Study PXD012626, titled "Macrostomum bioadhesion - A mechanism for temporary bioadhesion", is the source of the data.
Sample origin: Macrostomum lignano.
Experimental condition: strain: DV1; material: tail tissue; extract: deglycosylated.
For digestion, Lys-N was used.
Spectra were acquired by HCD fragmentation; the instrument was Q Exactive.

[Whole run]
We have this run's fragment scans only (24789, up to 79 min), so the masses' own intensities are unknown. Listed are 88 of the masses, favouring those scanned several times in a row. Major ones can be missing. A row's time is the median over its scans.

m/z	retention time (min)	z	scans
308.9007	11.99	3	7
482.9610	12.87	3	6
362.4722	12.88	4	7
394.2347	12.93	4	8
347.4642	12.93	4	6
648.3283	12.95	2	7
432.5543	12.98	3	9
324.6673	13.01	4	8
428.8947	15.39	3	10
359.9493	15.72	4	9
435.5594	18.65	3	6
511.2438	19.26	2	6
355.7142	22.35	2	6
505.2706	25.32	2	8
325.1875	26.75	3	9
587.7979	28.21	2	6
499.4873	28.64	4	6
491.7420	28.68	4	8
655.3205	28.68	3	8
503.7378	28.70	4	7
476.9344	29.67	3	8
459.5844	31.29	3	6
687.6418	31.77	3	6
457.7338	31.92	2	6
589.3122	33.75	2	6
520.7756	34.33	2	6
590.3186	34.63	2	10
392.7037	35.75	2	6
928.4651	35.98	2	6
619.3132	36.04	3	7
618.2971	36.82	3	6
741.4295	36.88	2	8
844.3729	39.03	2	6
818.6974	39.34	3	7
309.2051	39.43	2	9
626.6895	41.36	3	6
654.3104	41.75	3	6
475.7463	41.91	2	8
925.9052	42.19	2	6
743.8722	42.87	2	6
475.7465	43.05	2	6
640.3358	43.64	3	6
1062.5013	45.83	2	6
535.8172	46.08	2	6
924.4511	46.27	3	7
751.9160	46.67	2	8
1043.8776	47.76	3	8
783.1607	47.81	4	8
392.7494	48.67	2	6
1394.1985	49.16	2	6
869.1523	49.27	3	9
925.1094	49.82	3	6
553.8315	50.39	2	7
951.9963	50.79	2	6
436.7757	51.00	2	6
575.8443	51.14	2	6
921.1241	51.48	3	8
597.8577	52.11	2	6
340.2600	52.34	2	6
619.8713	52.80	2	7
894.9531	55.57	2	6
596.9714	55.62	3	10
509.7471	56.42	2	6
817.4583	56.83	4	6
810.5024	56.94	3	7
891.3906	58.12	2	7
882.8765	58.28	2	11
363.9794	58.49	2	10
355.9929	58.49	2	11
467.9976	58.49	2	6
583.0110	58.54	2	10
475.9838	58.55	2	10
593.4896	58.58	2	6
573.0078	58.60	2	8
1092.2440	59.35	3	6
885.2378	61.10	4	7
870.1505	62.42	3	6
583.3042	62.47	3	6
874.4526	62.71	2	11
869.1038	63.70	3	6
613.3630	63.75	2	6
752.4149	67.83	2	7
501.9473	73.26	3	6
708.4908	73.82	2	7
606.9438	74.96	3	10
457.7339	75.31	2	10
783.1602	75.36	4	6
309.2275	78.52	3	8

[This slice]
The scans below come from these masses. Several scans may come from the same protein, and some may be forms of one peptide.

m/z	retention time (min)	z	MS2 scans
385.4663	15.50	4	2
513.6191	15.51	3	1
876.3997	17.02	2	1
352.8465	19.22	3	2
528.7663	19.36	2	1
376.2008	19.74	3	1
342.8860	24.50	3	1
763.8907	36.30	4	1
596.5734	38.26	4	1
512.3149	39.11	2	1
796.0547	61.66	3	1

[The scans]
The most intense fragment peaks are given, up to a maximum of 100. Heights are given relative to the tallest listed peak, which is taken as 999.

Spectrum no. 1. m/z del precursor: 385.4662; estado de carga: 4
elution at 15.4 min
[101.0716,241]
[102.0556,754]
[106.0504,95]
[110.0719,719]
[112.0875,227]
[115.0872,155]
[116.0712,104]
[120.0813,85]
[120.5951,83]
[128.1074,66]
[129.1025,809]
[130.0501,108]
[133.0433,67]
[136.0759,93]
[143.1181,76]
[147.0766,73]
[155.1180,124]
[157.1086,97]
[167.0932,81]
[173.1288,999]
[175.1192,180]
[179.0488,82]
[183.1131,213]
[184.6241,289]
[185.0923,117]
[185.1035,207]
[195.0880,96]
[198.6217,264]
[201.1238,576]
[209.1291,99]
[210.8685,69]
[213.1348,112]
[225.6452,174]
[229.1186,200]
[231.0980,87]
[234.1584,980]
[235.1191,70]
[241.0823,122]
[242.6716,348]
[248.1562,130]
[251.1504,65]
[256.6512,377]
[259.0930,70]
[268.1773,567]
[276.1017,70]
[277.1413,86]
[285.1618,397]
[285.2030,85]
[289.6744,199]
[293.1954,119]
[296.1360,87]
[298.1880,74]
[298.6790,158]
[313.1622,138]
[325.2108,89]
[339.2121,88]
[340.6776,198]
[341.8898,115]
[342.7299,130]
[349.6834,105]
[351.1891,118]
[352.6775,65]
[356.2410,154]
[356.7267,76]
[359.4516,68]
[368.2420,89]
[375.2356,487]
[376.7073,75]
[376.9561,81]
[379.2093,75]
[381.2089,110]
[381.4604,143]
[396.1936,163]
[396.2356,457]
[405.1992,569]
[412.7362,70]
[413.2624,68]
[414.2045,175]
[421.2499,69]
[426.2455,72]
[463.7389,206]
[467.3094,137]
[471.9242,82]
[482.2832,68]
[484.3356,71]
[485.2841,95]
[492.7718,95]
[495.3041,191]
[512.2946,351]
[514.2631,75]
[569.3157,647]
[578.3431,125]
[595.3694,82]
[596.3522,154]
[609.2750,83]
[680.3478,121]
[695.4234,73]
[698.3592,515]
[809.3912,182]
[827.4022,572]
Annotated peaks:
mz,ion
106.0504,y1 +S
375.2356,y3 +RL
512.2946,y4 +H
256.6512,y4 2+
569.3157,y5 +G
285.1618,y5 2+
698.3592,y6 +E
349.6834,y6 2+
827.4022,y7 +E
414.2045,y7 2+
463.7389,y8 2+ +V
514.2631,y9 2+ +T
285.2030,b2 +KR
413.2624,b3 +Q
356.7267,b6 2+ +VTV
421.2499,b7 2+ +E
201.1238,y2-H2O
680.3478,y6-H2O
340.6776,y6-H2O 2+
809.3912,y7-H2O
405.1992,y7-H2O 2+
268.1773,b2-NH3
396.2356,b3-NH3
198.6217,b3-NH3 2+
495.3041,b4-NH3
248.1562,b4-NH3 2+
595.3694,b5-H2O
596.3522,b5-NH3
298.1880,b5-H2O 2+
298.6790,b5-NH3 2+
695.4234,b6-NH3
412.7362,b7-NH3 2+
381.2089,precursor-NH3 4+
167.0932,int GH-CO
195.0880,int GH
229.1186,int VE
231.0980,int EE-CO
241.0823,int EE-H2O
259.0930,int EE
351.1891,int GHR
485.2841,int RQVT
101.0716,imm(Q)
102.0556,imm(E)
110.0719,imm(H)
112.0875,imm(R-NH3)
381.4604,precursor-NH3 4+ 13C
Top hit: KRQVTVEEGHRLS
Match probability: 99%
Protein: Ras-related protein Rab-13 (BOX15_Mlig020763g1, A0A267GBT0)

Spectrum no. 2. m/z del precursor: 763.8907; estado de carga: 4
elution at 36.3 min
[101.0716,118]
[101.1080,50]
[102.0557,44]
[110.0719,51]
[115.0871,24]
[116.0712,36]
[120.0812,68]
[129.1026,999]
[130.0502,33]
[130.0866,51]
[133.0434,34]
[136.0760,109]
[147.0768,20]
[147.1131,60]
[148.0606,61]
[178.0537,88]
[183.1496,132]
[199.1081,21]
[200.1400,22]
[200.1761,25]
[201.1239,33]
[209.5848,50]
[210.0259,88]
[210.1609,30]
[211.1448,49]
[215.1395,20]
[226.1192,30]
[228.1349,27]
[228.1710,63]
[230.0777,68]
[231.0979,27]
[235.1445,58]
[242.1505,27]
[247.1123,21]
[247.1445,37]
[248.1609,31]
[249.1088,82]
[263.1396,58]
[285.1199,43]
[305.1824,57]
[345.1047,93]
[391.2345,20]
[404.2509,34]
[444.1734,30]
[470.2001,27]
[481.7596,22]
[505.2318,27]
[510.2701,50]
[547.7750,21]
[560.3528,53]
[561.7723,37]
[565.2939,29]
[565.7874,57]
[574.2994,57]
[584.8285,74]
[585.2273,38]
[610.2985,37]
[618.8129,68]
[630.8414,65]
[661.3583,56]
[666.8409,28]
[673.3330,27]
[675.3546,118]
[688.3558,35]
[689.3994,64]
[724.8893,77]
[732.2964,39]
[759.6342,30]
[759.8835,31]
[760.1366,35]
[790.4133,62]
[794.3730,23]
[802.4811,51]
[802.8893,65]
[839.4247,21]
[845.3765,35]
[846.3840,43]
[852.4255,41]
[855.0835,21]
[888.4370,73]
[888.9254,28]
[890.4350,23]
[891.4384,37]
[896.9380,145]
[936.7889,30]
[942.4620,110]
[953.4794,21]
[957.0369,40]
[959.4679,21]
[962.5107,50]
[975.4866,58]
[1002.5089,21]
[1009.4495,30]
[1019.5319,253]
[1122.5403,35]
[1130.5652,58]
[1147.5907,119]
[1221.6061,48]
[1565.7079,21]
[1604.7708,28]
Annotated peaks:
mz,ion
147.1131,y1 +K
248.1609,y2 +T
305.1824,y3 +G
404.2509,y4 +V
560.3528,y5 +R
689.3994,y6 +E
802.4811,y7 +I
962.5107,y8 +C(cam)
481.7596,y8 2+
1019.5319,y9 +G
510.2701,y9 2+
1147.5907,y10 +Q
574.2994,y10 2+
630.8414,y11 2+ +I
688.3558,y12 2+ +D
1604.7708,y14 +ND
802.8893,y14 2+
852.4255,y15 2+ +V
855.0835,y22 3+
942.4620,y24 3+ +YV
975.4866,y25 3+ +V
228.1710,b2 +KV
391.2345,b3 +Y
618.8129,b10 2+
675.3546,b11 2+ +L
724.8893,b12 2+ +V
839.4247,b14 2+ +ND
896.9380,b15 2+ +D
953.4794,b16 2+ +I
129.1026,y1-H2O
130.0866,y1-NH3
116.0712,y2-NH3 2+
1002.5089,y9-NH3
1130.5652,y10-NH3
565.2939,y10-H2O 2+
565.7874,y10-NH3 2+
794.3730,y14-NH3 2+
210.1609,b2-H2O
211.1448,b2-NH3
610.2985,b10-NH3 2+
666.8409,b11-NH3 2+
101.1080,a1
200.1761,a2
759.6342,precursor-NH3 4+
200.1400,int NL-CO
228.1349,int NL
230.0777,int ND
235.1445,int VY-CO
242.1505,int IQ
263.1396,int VY
345.1047,int NDD
444.1734,int VNDD
101.0716,imm(Q)
102.0557,imm(E)
133.0434,imm(C(cam))
136.0760,imm(Y)
759.8835,precursor-NH3 4+ 13C
760.1366,precursor-NH3 4+ 13C2
Top hit: KVYVSRQC(cam)TNLVNDDIQGC(cam)IERVGTK
Match probability: 99%
Protein: Uncharacterized protein (BOX15_Mlig010837g1, A0A267GIK9)

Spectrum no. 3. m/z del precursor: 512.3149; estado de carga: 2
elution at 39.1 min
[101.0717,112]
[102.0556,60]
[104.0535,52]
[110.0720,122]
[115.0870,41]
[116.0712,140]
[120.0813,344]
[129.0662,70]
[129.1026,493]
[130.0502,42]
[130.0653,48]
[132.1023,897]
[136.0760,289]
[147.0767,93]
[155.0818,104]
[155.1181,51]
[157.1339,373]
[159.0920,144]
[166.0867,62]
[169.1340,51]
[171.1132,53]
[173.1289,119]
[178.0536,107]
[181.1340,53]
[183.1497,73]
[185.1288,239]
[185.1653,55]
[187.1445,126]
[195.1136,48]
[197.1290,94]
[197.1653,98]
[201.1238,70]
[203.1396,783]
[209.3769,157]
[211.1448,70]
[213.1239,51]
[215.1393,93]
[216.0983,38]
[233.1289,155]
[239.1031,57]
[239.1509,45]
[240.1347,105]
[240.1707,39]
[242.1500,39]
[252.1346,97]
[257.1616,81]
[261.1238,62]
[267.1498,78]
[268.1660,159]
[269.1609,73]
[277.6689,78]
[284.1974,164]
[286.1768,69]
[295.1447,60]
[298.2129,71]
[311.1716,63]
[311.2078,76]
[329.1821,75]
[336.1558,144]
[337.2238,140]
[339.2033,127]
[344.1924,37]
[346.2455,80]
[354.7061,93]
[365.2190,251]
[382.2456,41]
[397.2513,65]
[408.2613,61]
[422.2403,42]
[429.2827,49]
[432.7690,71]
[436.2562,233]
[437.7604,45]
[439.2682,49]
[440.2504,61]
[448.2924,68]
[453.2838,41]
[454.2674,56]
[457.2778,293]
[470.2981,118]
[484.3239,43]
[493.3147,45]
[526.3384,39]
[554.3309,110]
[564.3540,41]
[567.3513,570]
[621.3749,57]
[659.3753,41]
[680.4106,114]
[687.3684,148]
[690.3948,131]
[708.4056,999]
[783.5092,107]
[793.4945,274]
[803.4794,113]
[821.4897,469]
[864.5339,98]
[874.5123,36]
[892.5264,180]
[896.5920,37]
Annotated peaks:
mz,ion
132.1023,y1 +I
203.1396,y2 +A
470.2981,y5 +PGL
567.3513,y6 +P
257.1616,b2 +KQ
344.1924,b3 +S
457.2778,b4 +L
554.3309,b5 +P
277.6689,b5 2+
708.4056,b7 +PG
354.7061,b7 2+
821.4897,b8 +L
892.5264,b9 +A
185.1288,y2-H2O
298.2129,y3-H2O
239.1509,b2-H2O
240.1347,b2-NH3
439.2682,b4-H2O
440.2504,b4-NH3
690.3948,b7-H2O
803.4794,b8-H2O
874.5123,b9-H2O
437.7604,b9-H2O 2+
429.2827,a4
526.3384,a5
680.4106,a7
793.4945,a8
864.5339,a9
242.1500,int GLA
252.1346,int PPG
268.1660,int PGL
311.1716,int QSL-H2O
329.1821,int QSL
339.2033,int PGLA
365.2190,int LPPG
436.2562,int PPGLA
101.0717,imm(Q)
Top hit: KQSLPPGLAI
Match probability: 99%
Protein: Large ribosomal subunit protein eL38 (BOX15_Mlig001037g1, A0A267DIB4)

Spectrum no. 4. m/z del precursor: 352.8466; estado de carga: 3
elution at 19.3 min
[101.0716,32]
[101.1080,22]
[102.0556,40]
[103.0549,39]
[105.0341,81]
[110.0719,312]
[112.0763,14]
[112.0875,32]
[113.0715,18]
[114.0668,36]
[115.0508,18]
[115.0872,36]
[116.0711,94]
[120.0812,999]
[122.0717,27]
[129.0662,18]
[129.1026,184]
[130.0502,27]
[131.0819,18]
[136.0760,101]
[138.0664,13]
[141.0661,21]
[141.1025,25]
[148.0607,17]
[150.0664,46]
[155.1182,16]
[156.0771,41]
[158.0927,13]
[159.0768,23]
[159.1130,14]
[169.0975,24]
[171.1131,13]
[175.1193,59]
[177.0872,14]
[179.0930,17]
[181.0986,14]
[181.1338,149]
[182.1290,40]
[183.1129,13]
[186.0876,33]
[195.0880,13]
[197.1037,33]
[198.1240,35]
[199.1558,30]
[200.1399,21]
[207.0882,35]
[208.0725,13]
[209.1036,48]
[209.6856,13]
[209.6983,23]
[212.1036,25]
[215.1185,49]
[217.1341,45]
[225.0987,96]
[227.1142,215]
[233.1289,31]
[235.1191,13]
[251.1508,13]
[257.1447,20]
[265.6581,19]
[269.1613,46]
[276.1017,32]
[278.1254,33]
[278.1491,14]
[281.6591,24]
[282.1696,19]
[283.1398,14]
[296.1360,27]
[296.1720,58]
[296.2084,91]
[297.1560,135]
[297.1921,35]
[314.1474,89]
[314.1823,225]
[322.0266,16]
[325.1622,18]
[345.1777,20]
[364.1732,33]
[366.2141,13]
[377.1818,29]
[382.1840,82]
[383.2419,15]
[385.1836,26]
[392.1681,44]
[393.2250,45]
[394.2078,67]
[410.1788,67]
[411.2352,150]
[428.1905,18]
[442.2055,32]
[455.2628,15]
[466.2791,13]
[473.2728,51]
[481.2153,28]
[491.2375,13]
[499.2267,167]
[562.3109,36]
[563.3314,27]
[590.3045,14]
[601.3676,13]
Annotated peaks:
mz,ion
227.1142,y2 +HA
314.1474,y3 +S
385.1836,y4 +A
442.2055,y5 +G
499.2267,y6 +G
200.1399,b2 +KA
314.1823,b3 +N
411.2352,b4 +P
209.1036,y2-H2O
296.1360,y3-H2O
481.2153,y6-H2O
182.1290,b2-H2O
183.1129,b2-NH3
296.1720,b3-H2O
297.1560,b3-NH3
393.2250,b4-H2O
394.2078,b4-NH3
101.1080,a1
383.2419,a4
101.0716,int GA-CO
115.0508,int GG
129.0662,int GA
131.0819,int AS-CO
141.0661,int AS-H2O
158.0927,int AN-CO
159.0768,int AS
186.0876,int AN
197.1037,int SH-CO
207.0882,int SH-H2O
212.1036,int NP
225.0987,int SH
283.1398,int ANP
110.0719,imm(H)
120.0812,imm(F)
Top hit: KANPFGGASHA
Match probability: 99%
Protein: Small ribosomal subunit protein uS12 (A0A1I8JQS4)

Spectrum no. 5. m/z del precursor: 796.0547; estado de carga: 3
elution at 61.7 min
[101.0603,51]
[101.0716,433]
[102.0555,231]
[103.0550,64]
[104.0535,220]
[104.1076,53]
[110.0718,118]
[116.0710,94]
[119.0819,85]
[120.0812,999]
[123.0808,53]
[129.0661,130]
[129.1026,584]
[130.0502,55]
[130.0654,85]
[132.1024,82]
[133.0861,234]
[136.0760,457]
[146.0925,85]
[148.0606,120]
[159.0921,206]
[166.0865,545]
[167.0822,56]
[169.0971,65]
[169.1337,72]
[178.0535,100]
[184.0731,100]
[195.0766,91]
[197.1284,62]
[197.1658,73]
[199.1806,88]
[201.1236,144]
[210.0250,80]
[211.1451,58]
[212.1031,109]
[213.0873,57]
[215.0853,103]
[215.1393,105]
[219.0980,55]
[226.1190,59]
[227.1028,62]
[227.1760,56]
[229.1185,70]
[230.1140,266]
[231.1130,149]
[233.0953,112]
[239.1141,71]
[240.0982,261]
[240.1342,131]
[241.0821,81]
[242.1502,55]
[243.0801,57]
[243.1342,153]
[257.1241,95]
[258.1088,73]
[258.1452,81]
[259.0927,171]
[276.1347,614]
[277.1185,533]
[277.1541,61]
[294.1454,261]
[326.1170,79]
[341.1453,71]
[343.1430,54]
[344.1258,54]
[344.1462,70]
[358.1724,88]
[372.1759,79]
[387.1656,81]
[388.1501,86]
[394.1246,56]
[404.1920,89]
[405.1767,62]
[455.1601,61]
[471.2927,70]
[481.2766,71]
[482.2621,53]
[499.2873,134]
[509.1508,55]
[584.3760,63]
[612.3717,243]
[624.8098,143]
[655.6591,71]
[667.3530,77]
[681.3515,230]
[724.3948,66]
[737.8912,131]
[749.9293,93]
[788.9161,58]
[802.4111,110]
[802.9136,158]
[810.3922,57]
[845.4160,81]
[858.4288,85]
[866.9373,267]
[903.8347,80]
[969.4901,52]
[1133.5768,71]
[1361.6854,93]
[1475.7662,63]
Annotated peaks:
mz,ion
166.0865,y1 +F
294.1454,y2 +Q
258.1452,b2 +KE
499.2873,b4 +QI
612.3717,b5 +L
1133.5768,b9
624.8098,b10 2+ +D
1361.6854,b11 +L
681.3515,b11 2+
737.8912,b12 2+ +L
802.4111,b13 2+ +E
866.9373,b14 2+ +E
276.1347,y2-H2O
277.1185,y2-NH3
404.1920,y3-H2O
405.1767,y3-NH3
240.1342,b2-H2O
481.2766,b4-H2O
482.2621,b4-NH3
858.4288,b14-NH3 2+
471.2927,a4
584.3760,a5
344.1462,int DDL
358.1724,int TQQ
372.1759,int LEE
394.1246,int DYD
509.1508,int DYDD
101.0716,imm(Q)
102.0555,imm(E)
104.0535,imm(M)
120.0812,imm(F)
136.0760,imm(Y)
802.9136,b13 2+ 13C
Top hit: KEQILKDYDDLLEEMTQQF
Match probability: 99%
Protein: Uncharacterized protein (BOX15_Mlig010385g1, A0A267FMQ7)

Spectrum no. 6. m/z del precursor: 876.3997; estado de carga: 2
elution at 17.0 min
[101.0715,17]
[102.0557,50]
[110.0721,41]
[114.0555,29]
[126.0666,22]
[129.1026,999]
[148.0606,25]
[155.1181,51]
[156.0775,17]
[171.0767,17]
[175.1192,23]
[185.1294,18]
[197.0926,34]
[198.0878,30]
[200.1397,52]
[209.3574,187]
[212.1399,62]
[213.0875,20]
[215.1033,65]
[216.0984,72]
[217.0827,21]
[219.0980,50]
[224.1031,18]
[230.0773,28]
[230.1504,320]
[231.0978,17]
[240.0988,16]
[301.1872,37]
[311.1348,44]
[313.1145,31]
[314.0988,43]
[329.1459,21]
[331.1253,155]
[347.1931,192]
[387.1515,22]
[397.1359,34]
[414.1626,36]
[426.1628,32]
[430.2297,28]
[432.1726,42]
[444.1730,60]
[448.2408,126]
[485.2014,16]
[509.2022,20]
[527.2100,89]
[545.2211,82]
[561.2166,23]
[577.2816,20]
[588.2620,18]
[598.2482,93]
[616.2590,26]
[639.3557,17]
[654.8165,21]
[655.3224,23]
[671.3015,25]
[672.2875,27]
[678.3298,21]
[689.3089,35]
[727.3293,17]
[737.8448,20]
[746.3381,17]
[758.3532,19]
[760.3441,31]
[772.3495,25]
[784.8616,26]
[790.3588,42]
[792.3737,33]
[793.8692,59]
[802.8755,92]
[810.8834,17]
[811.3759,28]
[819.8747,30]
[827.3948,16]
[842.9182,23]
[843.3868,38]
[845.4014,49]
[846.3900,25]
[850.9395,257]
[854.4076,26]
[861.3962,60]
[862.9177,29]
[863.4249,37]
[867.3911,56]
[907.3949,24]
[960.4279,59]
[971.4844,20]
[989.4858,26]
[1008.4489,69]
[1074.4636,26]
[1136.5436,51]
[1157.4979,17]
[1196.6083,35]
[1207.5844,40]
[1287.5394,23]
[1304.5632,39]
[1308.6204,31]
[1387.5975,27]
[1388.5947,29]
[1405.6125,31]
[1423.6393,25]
Annotated peaks:
mz,ion
148.0606,y1 +E
219.0980,y2 +A
347.1931,y3 +K
448.2408,y4 +T
577.2816,y5 +E
678.3298,y6 +T
792.3737,y7 +N
907.3949,y8 +D
1008.4489,y9 +T
1136.5436,y10 +K
1207.5844,y11 +A
1308.6204,y12 +T
654.8165,y12 2+
819.8747,y15 2+ +TND
114.0555,b1 +(ac)-A
215.1033,b2 +T
329.1459,b3 +N
444.1730,b4 +D
545.2211,b5 +T
616.2590,b6 +A
845.4014,b8 +KT
960.4279,b9 +D
1074.4636,b10 +N
588.2620,b11 2+ +T
1304.5632,b12 +E
1405.6125,b13 +T
802.8755,b15 2+ +KA
430.2297,y4-H2O
760.3441,y14-H2O 2+
197.0926,b2-H2O
311.1348,b3-H2O
426.1628,b4-H2O
527.2100,b5-H2O
598.2482,b6-H2O
727.3293,b7-NH3
827.3948,b8-H2O
1157.4979,b11-H2O
1287.5394,b12-NH3
1387.5975,b13-H2O
1388.5947,b13-NH3
758.3532,b14-H2O 2+
793.8692,b15-H2O 2+
867.3911,precursor-H2O 2+
301.1872,int TAK
313.1145,int TND-H2O
331.1253,int TND
432.1726,int TNDT
102.0557,imm(E)
655.3224,y12 2+ 13C
Top hit: (ac)-ATNDTAKTDNTETKAE
Match probability: 99%
Protein: CSD domain-containing protein (BOX15_Mlig026975g2, A0A267GMB9)

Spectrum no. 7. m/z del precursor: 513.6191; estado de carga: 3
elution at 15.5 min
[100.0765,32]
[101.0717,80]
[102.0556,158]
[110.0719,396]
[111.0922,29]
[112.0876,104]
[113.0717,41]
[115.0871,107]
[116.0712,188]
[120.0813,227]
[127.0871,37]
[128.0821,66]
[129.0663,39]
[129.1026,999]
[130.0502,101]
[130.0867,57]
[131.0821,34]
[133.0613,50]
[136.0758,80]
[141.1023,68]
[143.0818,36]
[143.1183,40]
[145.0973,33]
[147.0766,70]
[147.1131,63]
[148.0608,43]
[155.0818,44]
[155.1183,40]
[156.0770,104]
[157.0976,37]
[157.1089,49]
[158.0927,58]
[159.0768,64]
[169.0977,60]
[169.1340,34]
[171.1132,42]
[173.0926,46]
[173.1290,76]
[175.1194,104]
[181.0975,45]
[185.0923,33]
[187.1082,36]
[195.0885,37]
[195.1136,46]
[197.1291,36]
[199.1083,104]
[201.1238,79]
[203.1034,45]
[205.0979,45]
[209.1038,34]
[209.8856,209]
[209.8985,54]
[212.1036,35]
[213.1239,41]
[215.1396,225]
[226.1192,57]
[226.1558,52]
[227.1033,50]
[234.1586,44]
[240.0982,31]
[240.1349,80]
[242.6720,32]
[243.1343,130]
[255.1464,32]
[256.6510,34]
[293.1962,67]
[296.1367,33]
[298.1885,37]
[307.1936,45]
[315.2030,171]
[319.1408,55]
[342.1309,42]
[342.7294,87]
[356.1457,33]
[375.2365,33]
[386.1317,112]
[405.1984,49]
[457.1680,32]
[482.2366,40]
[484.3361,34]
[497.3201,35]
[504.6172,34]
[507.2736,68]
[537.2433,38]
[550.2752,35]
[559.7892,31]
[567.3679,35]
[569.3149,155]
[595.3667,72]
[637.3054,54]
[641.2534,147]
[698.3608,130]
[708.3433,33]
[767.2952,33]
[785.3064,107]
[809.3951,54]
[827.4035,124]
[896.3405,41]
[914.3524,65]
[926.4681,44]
Same neutral mass as scan 1, in a different charge state and at about the same time. The peaks in common include scan 1's y3, y4 2+, y5, y6 and y7.
Annotated peaks:
mz,ion
375.2365,y3 +RLS
256.6510,y4 2+ +H
569.3149,y5 +G
698.3608,y6 +E
827.4035,y7 +E
926.4681,y8 +V
307.1936,b5 2+
201.1238,y2-H2O
809.3951,y7-H2O
405.1984,y7-H2O 2+
595.3667,b5-H2O
298.1885,b5-H2O 2+
101.0717,imm(Q)
102.0556,imm(E)
110.0719,imm(H)
112.0876,imm(R-NH3)
Top hit: KRQVTVEEGHRLS
Match probability: 98%
Protein: Ras-related protein Rab-13 (BOX15_Mlig020763g1, A0A267GBT0)

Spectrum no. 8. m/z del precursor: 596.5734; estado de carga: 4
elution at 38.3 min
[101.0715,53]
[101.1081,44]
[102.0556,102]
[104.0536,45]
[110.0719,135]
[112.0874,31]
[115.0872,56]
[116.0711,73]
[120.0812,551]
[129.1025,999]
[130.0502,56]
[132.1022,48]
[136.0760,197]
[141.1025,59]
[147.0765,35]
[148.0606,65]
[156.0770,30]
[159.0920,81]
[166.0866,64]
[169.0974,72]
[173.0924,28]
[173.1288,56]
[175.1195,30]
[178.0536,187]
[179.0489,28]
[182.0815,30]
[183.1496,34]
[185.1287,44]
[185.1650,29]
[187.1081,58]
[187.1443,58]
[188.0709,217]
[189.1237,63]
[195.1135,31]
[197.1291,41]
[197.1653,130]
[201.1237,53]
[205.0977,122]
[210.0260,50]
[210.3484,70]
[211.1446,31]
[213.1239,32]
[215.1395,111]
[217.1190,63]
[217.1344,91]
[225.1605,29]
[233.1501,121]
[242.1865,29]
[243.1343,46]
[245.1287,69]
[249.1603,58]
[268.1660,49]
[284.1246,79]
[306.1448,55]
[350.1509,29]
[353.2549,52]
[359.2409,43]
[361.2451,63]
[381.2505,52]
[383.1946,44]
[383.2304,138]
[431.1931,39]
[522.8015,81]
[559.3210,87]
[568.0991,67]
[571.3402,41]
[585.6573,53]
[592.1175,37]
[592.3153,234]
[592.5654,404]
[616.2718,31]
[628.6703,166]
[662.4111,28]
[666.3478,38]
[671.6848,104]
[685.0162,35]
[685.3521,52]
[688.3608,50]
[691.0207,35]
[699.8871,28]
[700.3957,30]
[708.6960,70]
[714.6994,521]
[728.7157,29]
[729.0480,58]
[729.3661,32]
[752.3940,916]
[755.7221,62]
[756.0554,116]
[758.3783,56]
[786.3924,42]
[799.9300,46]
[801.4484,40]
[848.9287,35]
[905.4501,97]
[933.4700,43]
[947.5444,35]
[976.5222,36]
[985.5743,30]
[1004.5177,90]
Annotated peaks:
mz,ion
359.2409,y3 +RLA
559.3210,y5 +AE
688.3608,y6 +E
801.4484,y7 +L
985.5743,y9 +LA
571.3402,y10 2+ +R
699.8871,y12 2+ +QE
799.9300,y14 2+ +AE
585.6573,y15 3+ +R
628.6703,y16 3+ +E
671.6848,y17 3+ +E
714.6994,y18 3+ +E
752.3940,y19 3+ +L
242.1865,b2 +KL
185.1287,y2-H2O
225.1605,b2-NH3
101.1081,a1
592.3153,precursor-NH3 4+
101.0715,imm(Q)
102.0556,imm(E)
112.0874,imm(R-NH3)
592.5654,precursor-NH3 4+ 13C
Top hit: KLEEERAEQERLALEAERLA
Match probability: 99%
Protein: Nucleoside-diphosphate kinase (A0A1I8IQA4)

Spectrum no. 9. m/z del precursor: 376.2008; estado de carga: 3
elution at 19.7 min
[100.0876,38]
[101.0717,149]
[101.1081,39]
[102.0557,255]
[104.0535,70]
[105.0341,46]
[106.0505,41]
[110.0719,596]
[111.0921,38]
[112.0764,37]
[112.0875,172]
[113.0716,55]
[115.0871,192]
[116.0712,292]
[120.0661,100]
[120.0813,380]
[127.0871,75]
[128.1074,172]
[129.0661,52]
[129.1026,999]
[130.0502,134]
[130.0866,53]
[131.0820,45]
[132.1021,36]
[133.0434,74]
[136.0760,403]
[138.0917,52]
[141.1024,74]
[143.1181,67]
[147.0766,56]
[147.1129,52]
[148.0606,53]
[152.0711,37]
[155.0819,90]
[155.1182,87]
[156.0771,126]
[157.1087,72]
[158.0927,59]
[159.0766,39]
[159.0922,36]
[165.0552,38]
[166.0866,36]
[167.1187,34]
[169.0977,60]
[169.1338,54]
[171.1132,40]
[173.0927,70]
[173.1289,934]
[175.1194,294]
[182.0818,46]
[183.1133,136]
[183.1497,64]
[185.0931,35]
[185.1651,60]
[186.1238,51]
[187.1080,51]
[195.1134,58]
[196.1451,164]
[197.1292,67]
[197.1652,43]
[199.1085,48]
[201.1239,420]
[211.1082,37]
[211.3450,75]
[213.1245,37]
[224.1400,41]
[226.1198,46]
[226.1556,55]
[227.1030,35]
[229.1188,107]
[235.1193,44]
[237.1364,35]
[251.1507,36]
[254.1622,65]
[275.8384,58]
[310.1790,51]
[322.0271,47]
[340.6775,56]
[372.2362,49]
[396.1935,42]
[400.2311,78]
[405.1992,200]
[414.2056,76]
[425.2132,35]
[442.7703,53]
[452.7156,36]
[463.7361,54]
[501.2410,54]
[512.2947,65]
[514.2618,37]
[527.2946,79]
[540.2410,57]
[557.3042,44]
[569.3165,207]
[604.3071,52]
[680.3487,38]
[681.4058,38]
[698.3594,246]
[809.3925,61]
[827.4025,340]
Relative to scan 7, this peptide measures about 412.25 Da lighter. Recurring here: scan 7's y5, y6 and y7.
Annotated peaks:
mz,ion
106.0505,y1 +S
512.2947,y4 +HRL
569.3165,y5 +G
698.3594,y6 +E
827.4025,y7 +E
414.2056,y7 2+
463.7361,y8 2+ +V
514.2618,y9 2+ +T
201.1239,b2 +VT
680.3487,y6-H2O
340.6775,y6-H2O 2+
809.3925,y7-H2O
405.1992,y7-H2O 2+
183.1133,b2-H2O
173.1289,a2
102.0557,imm(E)
110.0719,imm(H)
112.0875,imm(R-NH3)
Top hit: VTVEEGHRLS
Match probability: 99%
Protein: Ras-related protein Rab-13 (BOX15_Mlig020763g1, A0A267GBT0)

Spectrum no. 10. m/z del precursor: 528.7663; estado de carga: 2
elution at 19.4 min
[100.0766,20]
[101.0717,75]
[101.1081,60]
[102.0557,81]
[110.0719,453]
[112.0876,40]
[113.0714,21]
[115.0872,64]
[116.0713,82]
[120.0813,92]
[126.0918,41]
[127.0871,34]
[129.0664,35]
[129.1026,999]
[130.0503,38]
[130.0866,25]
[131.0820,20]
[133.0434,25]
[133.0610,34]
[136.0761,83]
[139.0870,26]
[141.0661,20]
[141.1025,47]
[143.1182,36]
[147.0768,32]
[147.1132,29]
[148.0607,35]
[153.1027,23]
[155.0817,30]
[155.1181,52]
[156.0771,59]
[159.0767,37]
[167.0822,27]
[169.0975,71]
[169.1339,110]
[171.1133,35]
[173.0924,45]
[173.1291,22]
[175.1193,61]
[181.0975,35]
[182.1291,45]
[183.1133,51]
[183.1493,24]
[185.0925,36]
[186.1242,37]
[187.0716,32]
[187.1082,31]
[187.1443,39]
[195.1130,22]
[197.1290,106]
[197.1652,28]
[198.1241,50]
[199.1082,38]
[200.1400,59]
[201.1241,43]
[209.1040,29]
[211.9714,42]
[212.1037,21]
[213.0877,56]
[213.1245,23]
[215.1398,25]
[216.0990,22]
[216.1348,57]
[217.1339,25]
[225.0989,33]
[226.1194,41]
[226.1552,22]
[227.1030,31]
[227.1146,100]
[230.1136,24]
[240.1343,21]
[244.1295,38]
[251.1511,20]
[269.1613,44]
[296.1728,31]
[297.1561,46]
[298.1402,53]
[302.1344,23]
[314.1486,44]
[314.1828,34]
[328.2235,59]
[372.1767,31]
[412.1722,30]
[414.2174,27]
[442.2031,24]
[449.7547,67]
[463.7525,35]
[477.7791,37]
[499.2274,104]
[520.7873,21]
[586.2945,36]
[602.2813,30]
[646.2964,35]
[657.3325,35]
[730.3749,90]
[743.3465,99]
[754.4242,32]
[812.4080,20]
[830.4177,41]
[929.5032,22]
Same neutral mass as scan 4, in a different charge state and at about the same time. Recurring here: that scan's b2, b3, y2, y3, y5 and y6.
Annotated peaks:
mz,ion
227.1146,y2 +HA
314.1486,y3 +S
442.2031,y5 +GA
499.2274,y6 +G
646.2964,y7 +F
743.3465,y8 +P
372.1767,y8 2+
200.1400,b2 +KA
314.1828,b3 +N
830.4177,b9
209.1040,y2-H2O
182.1291,b2-H2O
183.1133,b2-NH3
296.1728,b3-H2O
297.1561,b3-NH3
812.4080,b9-H2O
101.1081,a1
216.0990,int GAS
110.0719,imm(H)
120.0813,imm(F)
Top hit: KANPFGGASHA
Match probability: 99%
Protein: Small ribosomal subunit protein uS12 (A0A1I8JQS4)

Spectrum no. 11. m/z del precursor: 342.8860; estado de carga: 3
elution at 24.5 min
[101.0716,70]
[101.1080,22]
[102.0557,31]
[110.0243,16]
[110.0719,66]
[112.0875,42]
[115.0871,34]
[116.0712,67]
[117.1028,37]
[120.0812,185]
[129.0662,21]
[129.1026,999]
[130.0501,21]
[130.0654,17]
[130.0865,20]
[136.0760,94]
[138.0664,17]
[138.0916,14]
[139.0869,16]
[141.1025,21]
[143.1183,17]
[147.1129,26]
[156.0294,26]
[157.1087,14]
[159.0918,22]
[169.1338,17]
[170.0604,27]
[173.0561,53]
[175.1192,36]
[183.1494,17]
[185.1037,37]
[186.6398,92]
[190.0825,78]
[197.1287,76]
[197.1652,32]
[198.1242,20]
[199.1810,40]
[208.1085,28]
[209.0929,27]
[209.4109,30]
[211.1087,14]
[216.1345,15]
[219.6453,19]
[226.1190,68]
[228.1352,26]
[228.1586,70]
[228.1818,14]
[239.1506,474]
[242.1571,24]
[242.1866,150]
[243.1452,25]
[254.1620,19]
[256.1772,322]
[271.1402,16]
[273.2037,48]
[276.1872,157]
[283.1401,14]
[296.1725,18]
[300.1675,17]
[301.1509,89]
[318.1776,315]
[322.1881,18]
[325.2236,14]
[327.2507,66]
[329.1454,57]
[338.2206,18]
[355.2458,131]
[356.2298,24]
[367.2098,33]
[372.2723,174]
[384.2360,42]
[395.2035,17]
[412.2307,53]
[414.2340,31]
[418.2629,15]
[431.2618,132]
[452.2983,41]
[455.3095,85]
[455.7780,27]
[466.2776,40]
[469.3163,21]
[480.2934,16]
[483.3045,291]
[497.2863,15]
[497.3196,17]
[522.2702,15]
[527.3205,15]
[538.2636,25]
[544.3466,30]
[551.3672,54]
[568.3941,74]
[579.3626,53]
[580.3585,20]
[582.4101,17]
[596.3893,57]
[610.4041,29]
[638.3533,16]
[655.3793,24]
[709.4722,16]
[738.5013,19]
Annotated peaks:
mz,ion
190.0825,y2 +NG
318.1776,y3 +K
431.2618,y4 +I
216.1345,y4 2+
544.3466,y5 +L
256.1772,b2 +VR
355.2458,b3 +V
483.3045,b4 +Q
242.1571,b4 2+
596.3893,b5 +L
709.4722,b6 +I
173.0561,y2-NH3
300.1675,y3-H2O
301.1509,y3-NH3
414.2340,y4-NH3
527.3205,y5-NH3
655.3793,y6-NH3
455.7780,y8-NH3 2+
239.1506,b2-NH3
338.2206,b3-NH3
466.2776,b4-NH3
579.3626,b5-NH3
228.1818,a2
327.2507,a3
455.3095,a4
568.3941,a5
356.2298,int IKN
384.2360,int RVQ
469.3163,int LIKN
497.3196,int RVQL
101.0716,imm(Q)
101.1080,imm(K)
112.0875,imm(R-NH3)
Top hit: VRVQLIKNG
Match probability: 99%
Protein: Small ribosomal subunit protein uS12 (A0A1I8JQS4)

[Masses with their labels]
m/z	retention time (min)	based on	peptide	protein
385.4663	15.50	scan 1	KRQVTVEEGHRLS	Ras-related protein Rab-13 (A0A267GBT0)
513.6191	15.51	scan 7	KRQVTVEEGHRLS	Ras-related protein Rab-13 (A0A267GBT0)
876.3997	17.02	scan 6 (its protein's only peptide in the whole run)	(ac)-ATNDTAKTDNTETKAE	CSD domain-containing protein (A0A267GMB9) (rests on one peptide)
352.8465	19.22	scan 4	KANPFGGASHA	Small ribosomal subunit protein uS12 (A0A1I8JQS4)
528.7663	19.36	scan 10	KANPFGGASHA	Small ribosomal subunit protein uS12 (A0A1I8JQS4)
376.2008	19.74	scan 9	VTVEEGHRLS	Ras-related protein Rab-13 (A0A267GBT0)
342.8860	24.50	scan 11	VRVQLIKNG	Small ribosomal subunit protein uS12 (A0A1I8JQS4)
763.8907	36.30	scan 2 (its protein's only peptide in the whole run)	KVYVSRQC(cam)TNLVNDDIQGC(cam)IERVGTK	Uncharacterized protein (A0A267GIK9) (rests on one peptide)
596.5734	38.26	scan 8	KLEEERAEQERLALEAERLA	Nucleoside-diphosphate kinase (A0A1I8IQA4)
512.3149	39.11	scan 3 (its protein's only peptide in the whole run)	KQSLPPGLAI	Large ribosomal subunit protein eL38 (A0A267DIB4) (rests on one peptide)
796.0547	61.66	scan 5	KEQILKDYDDLLEEMTQQF	Uncharacterized protein (A0A267FMQ7)

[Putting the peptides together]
- Scans 1, 7 and 9: 2 peptides of Ras-related protein Rab-13 (BOX15_Mlig020763g1, A0A267GBT0). These scans cover residues 132-144 of its 210 residues.
- Scans 4, 10 and 11: 2 peptides of Small ribosomal subunit protein uS12 (A0A1I8JQS4). These scans cover residues 37-47 and 70-78 of its 393 residues.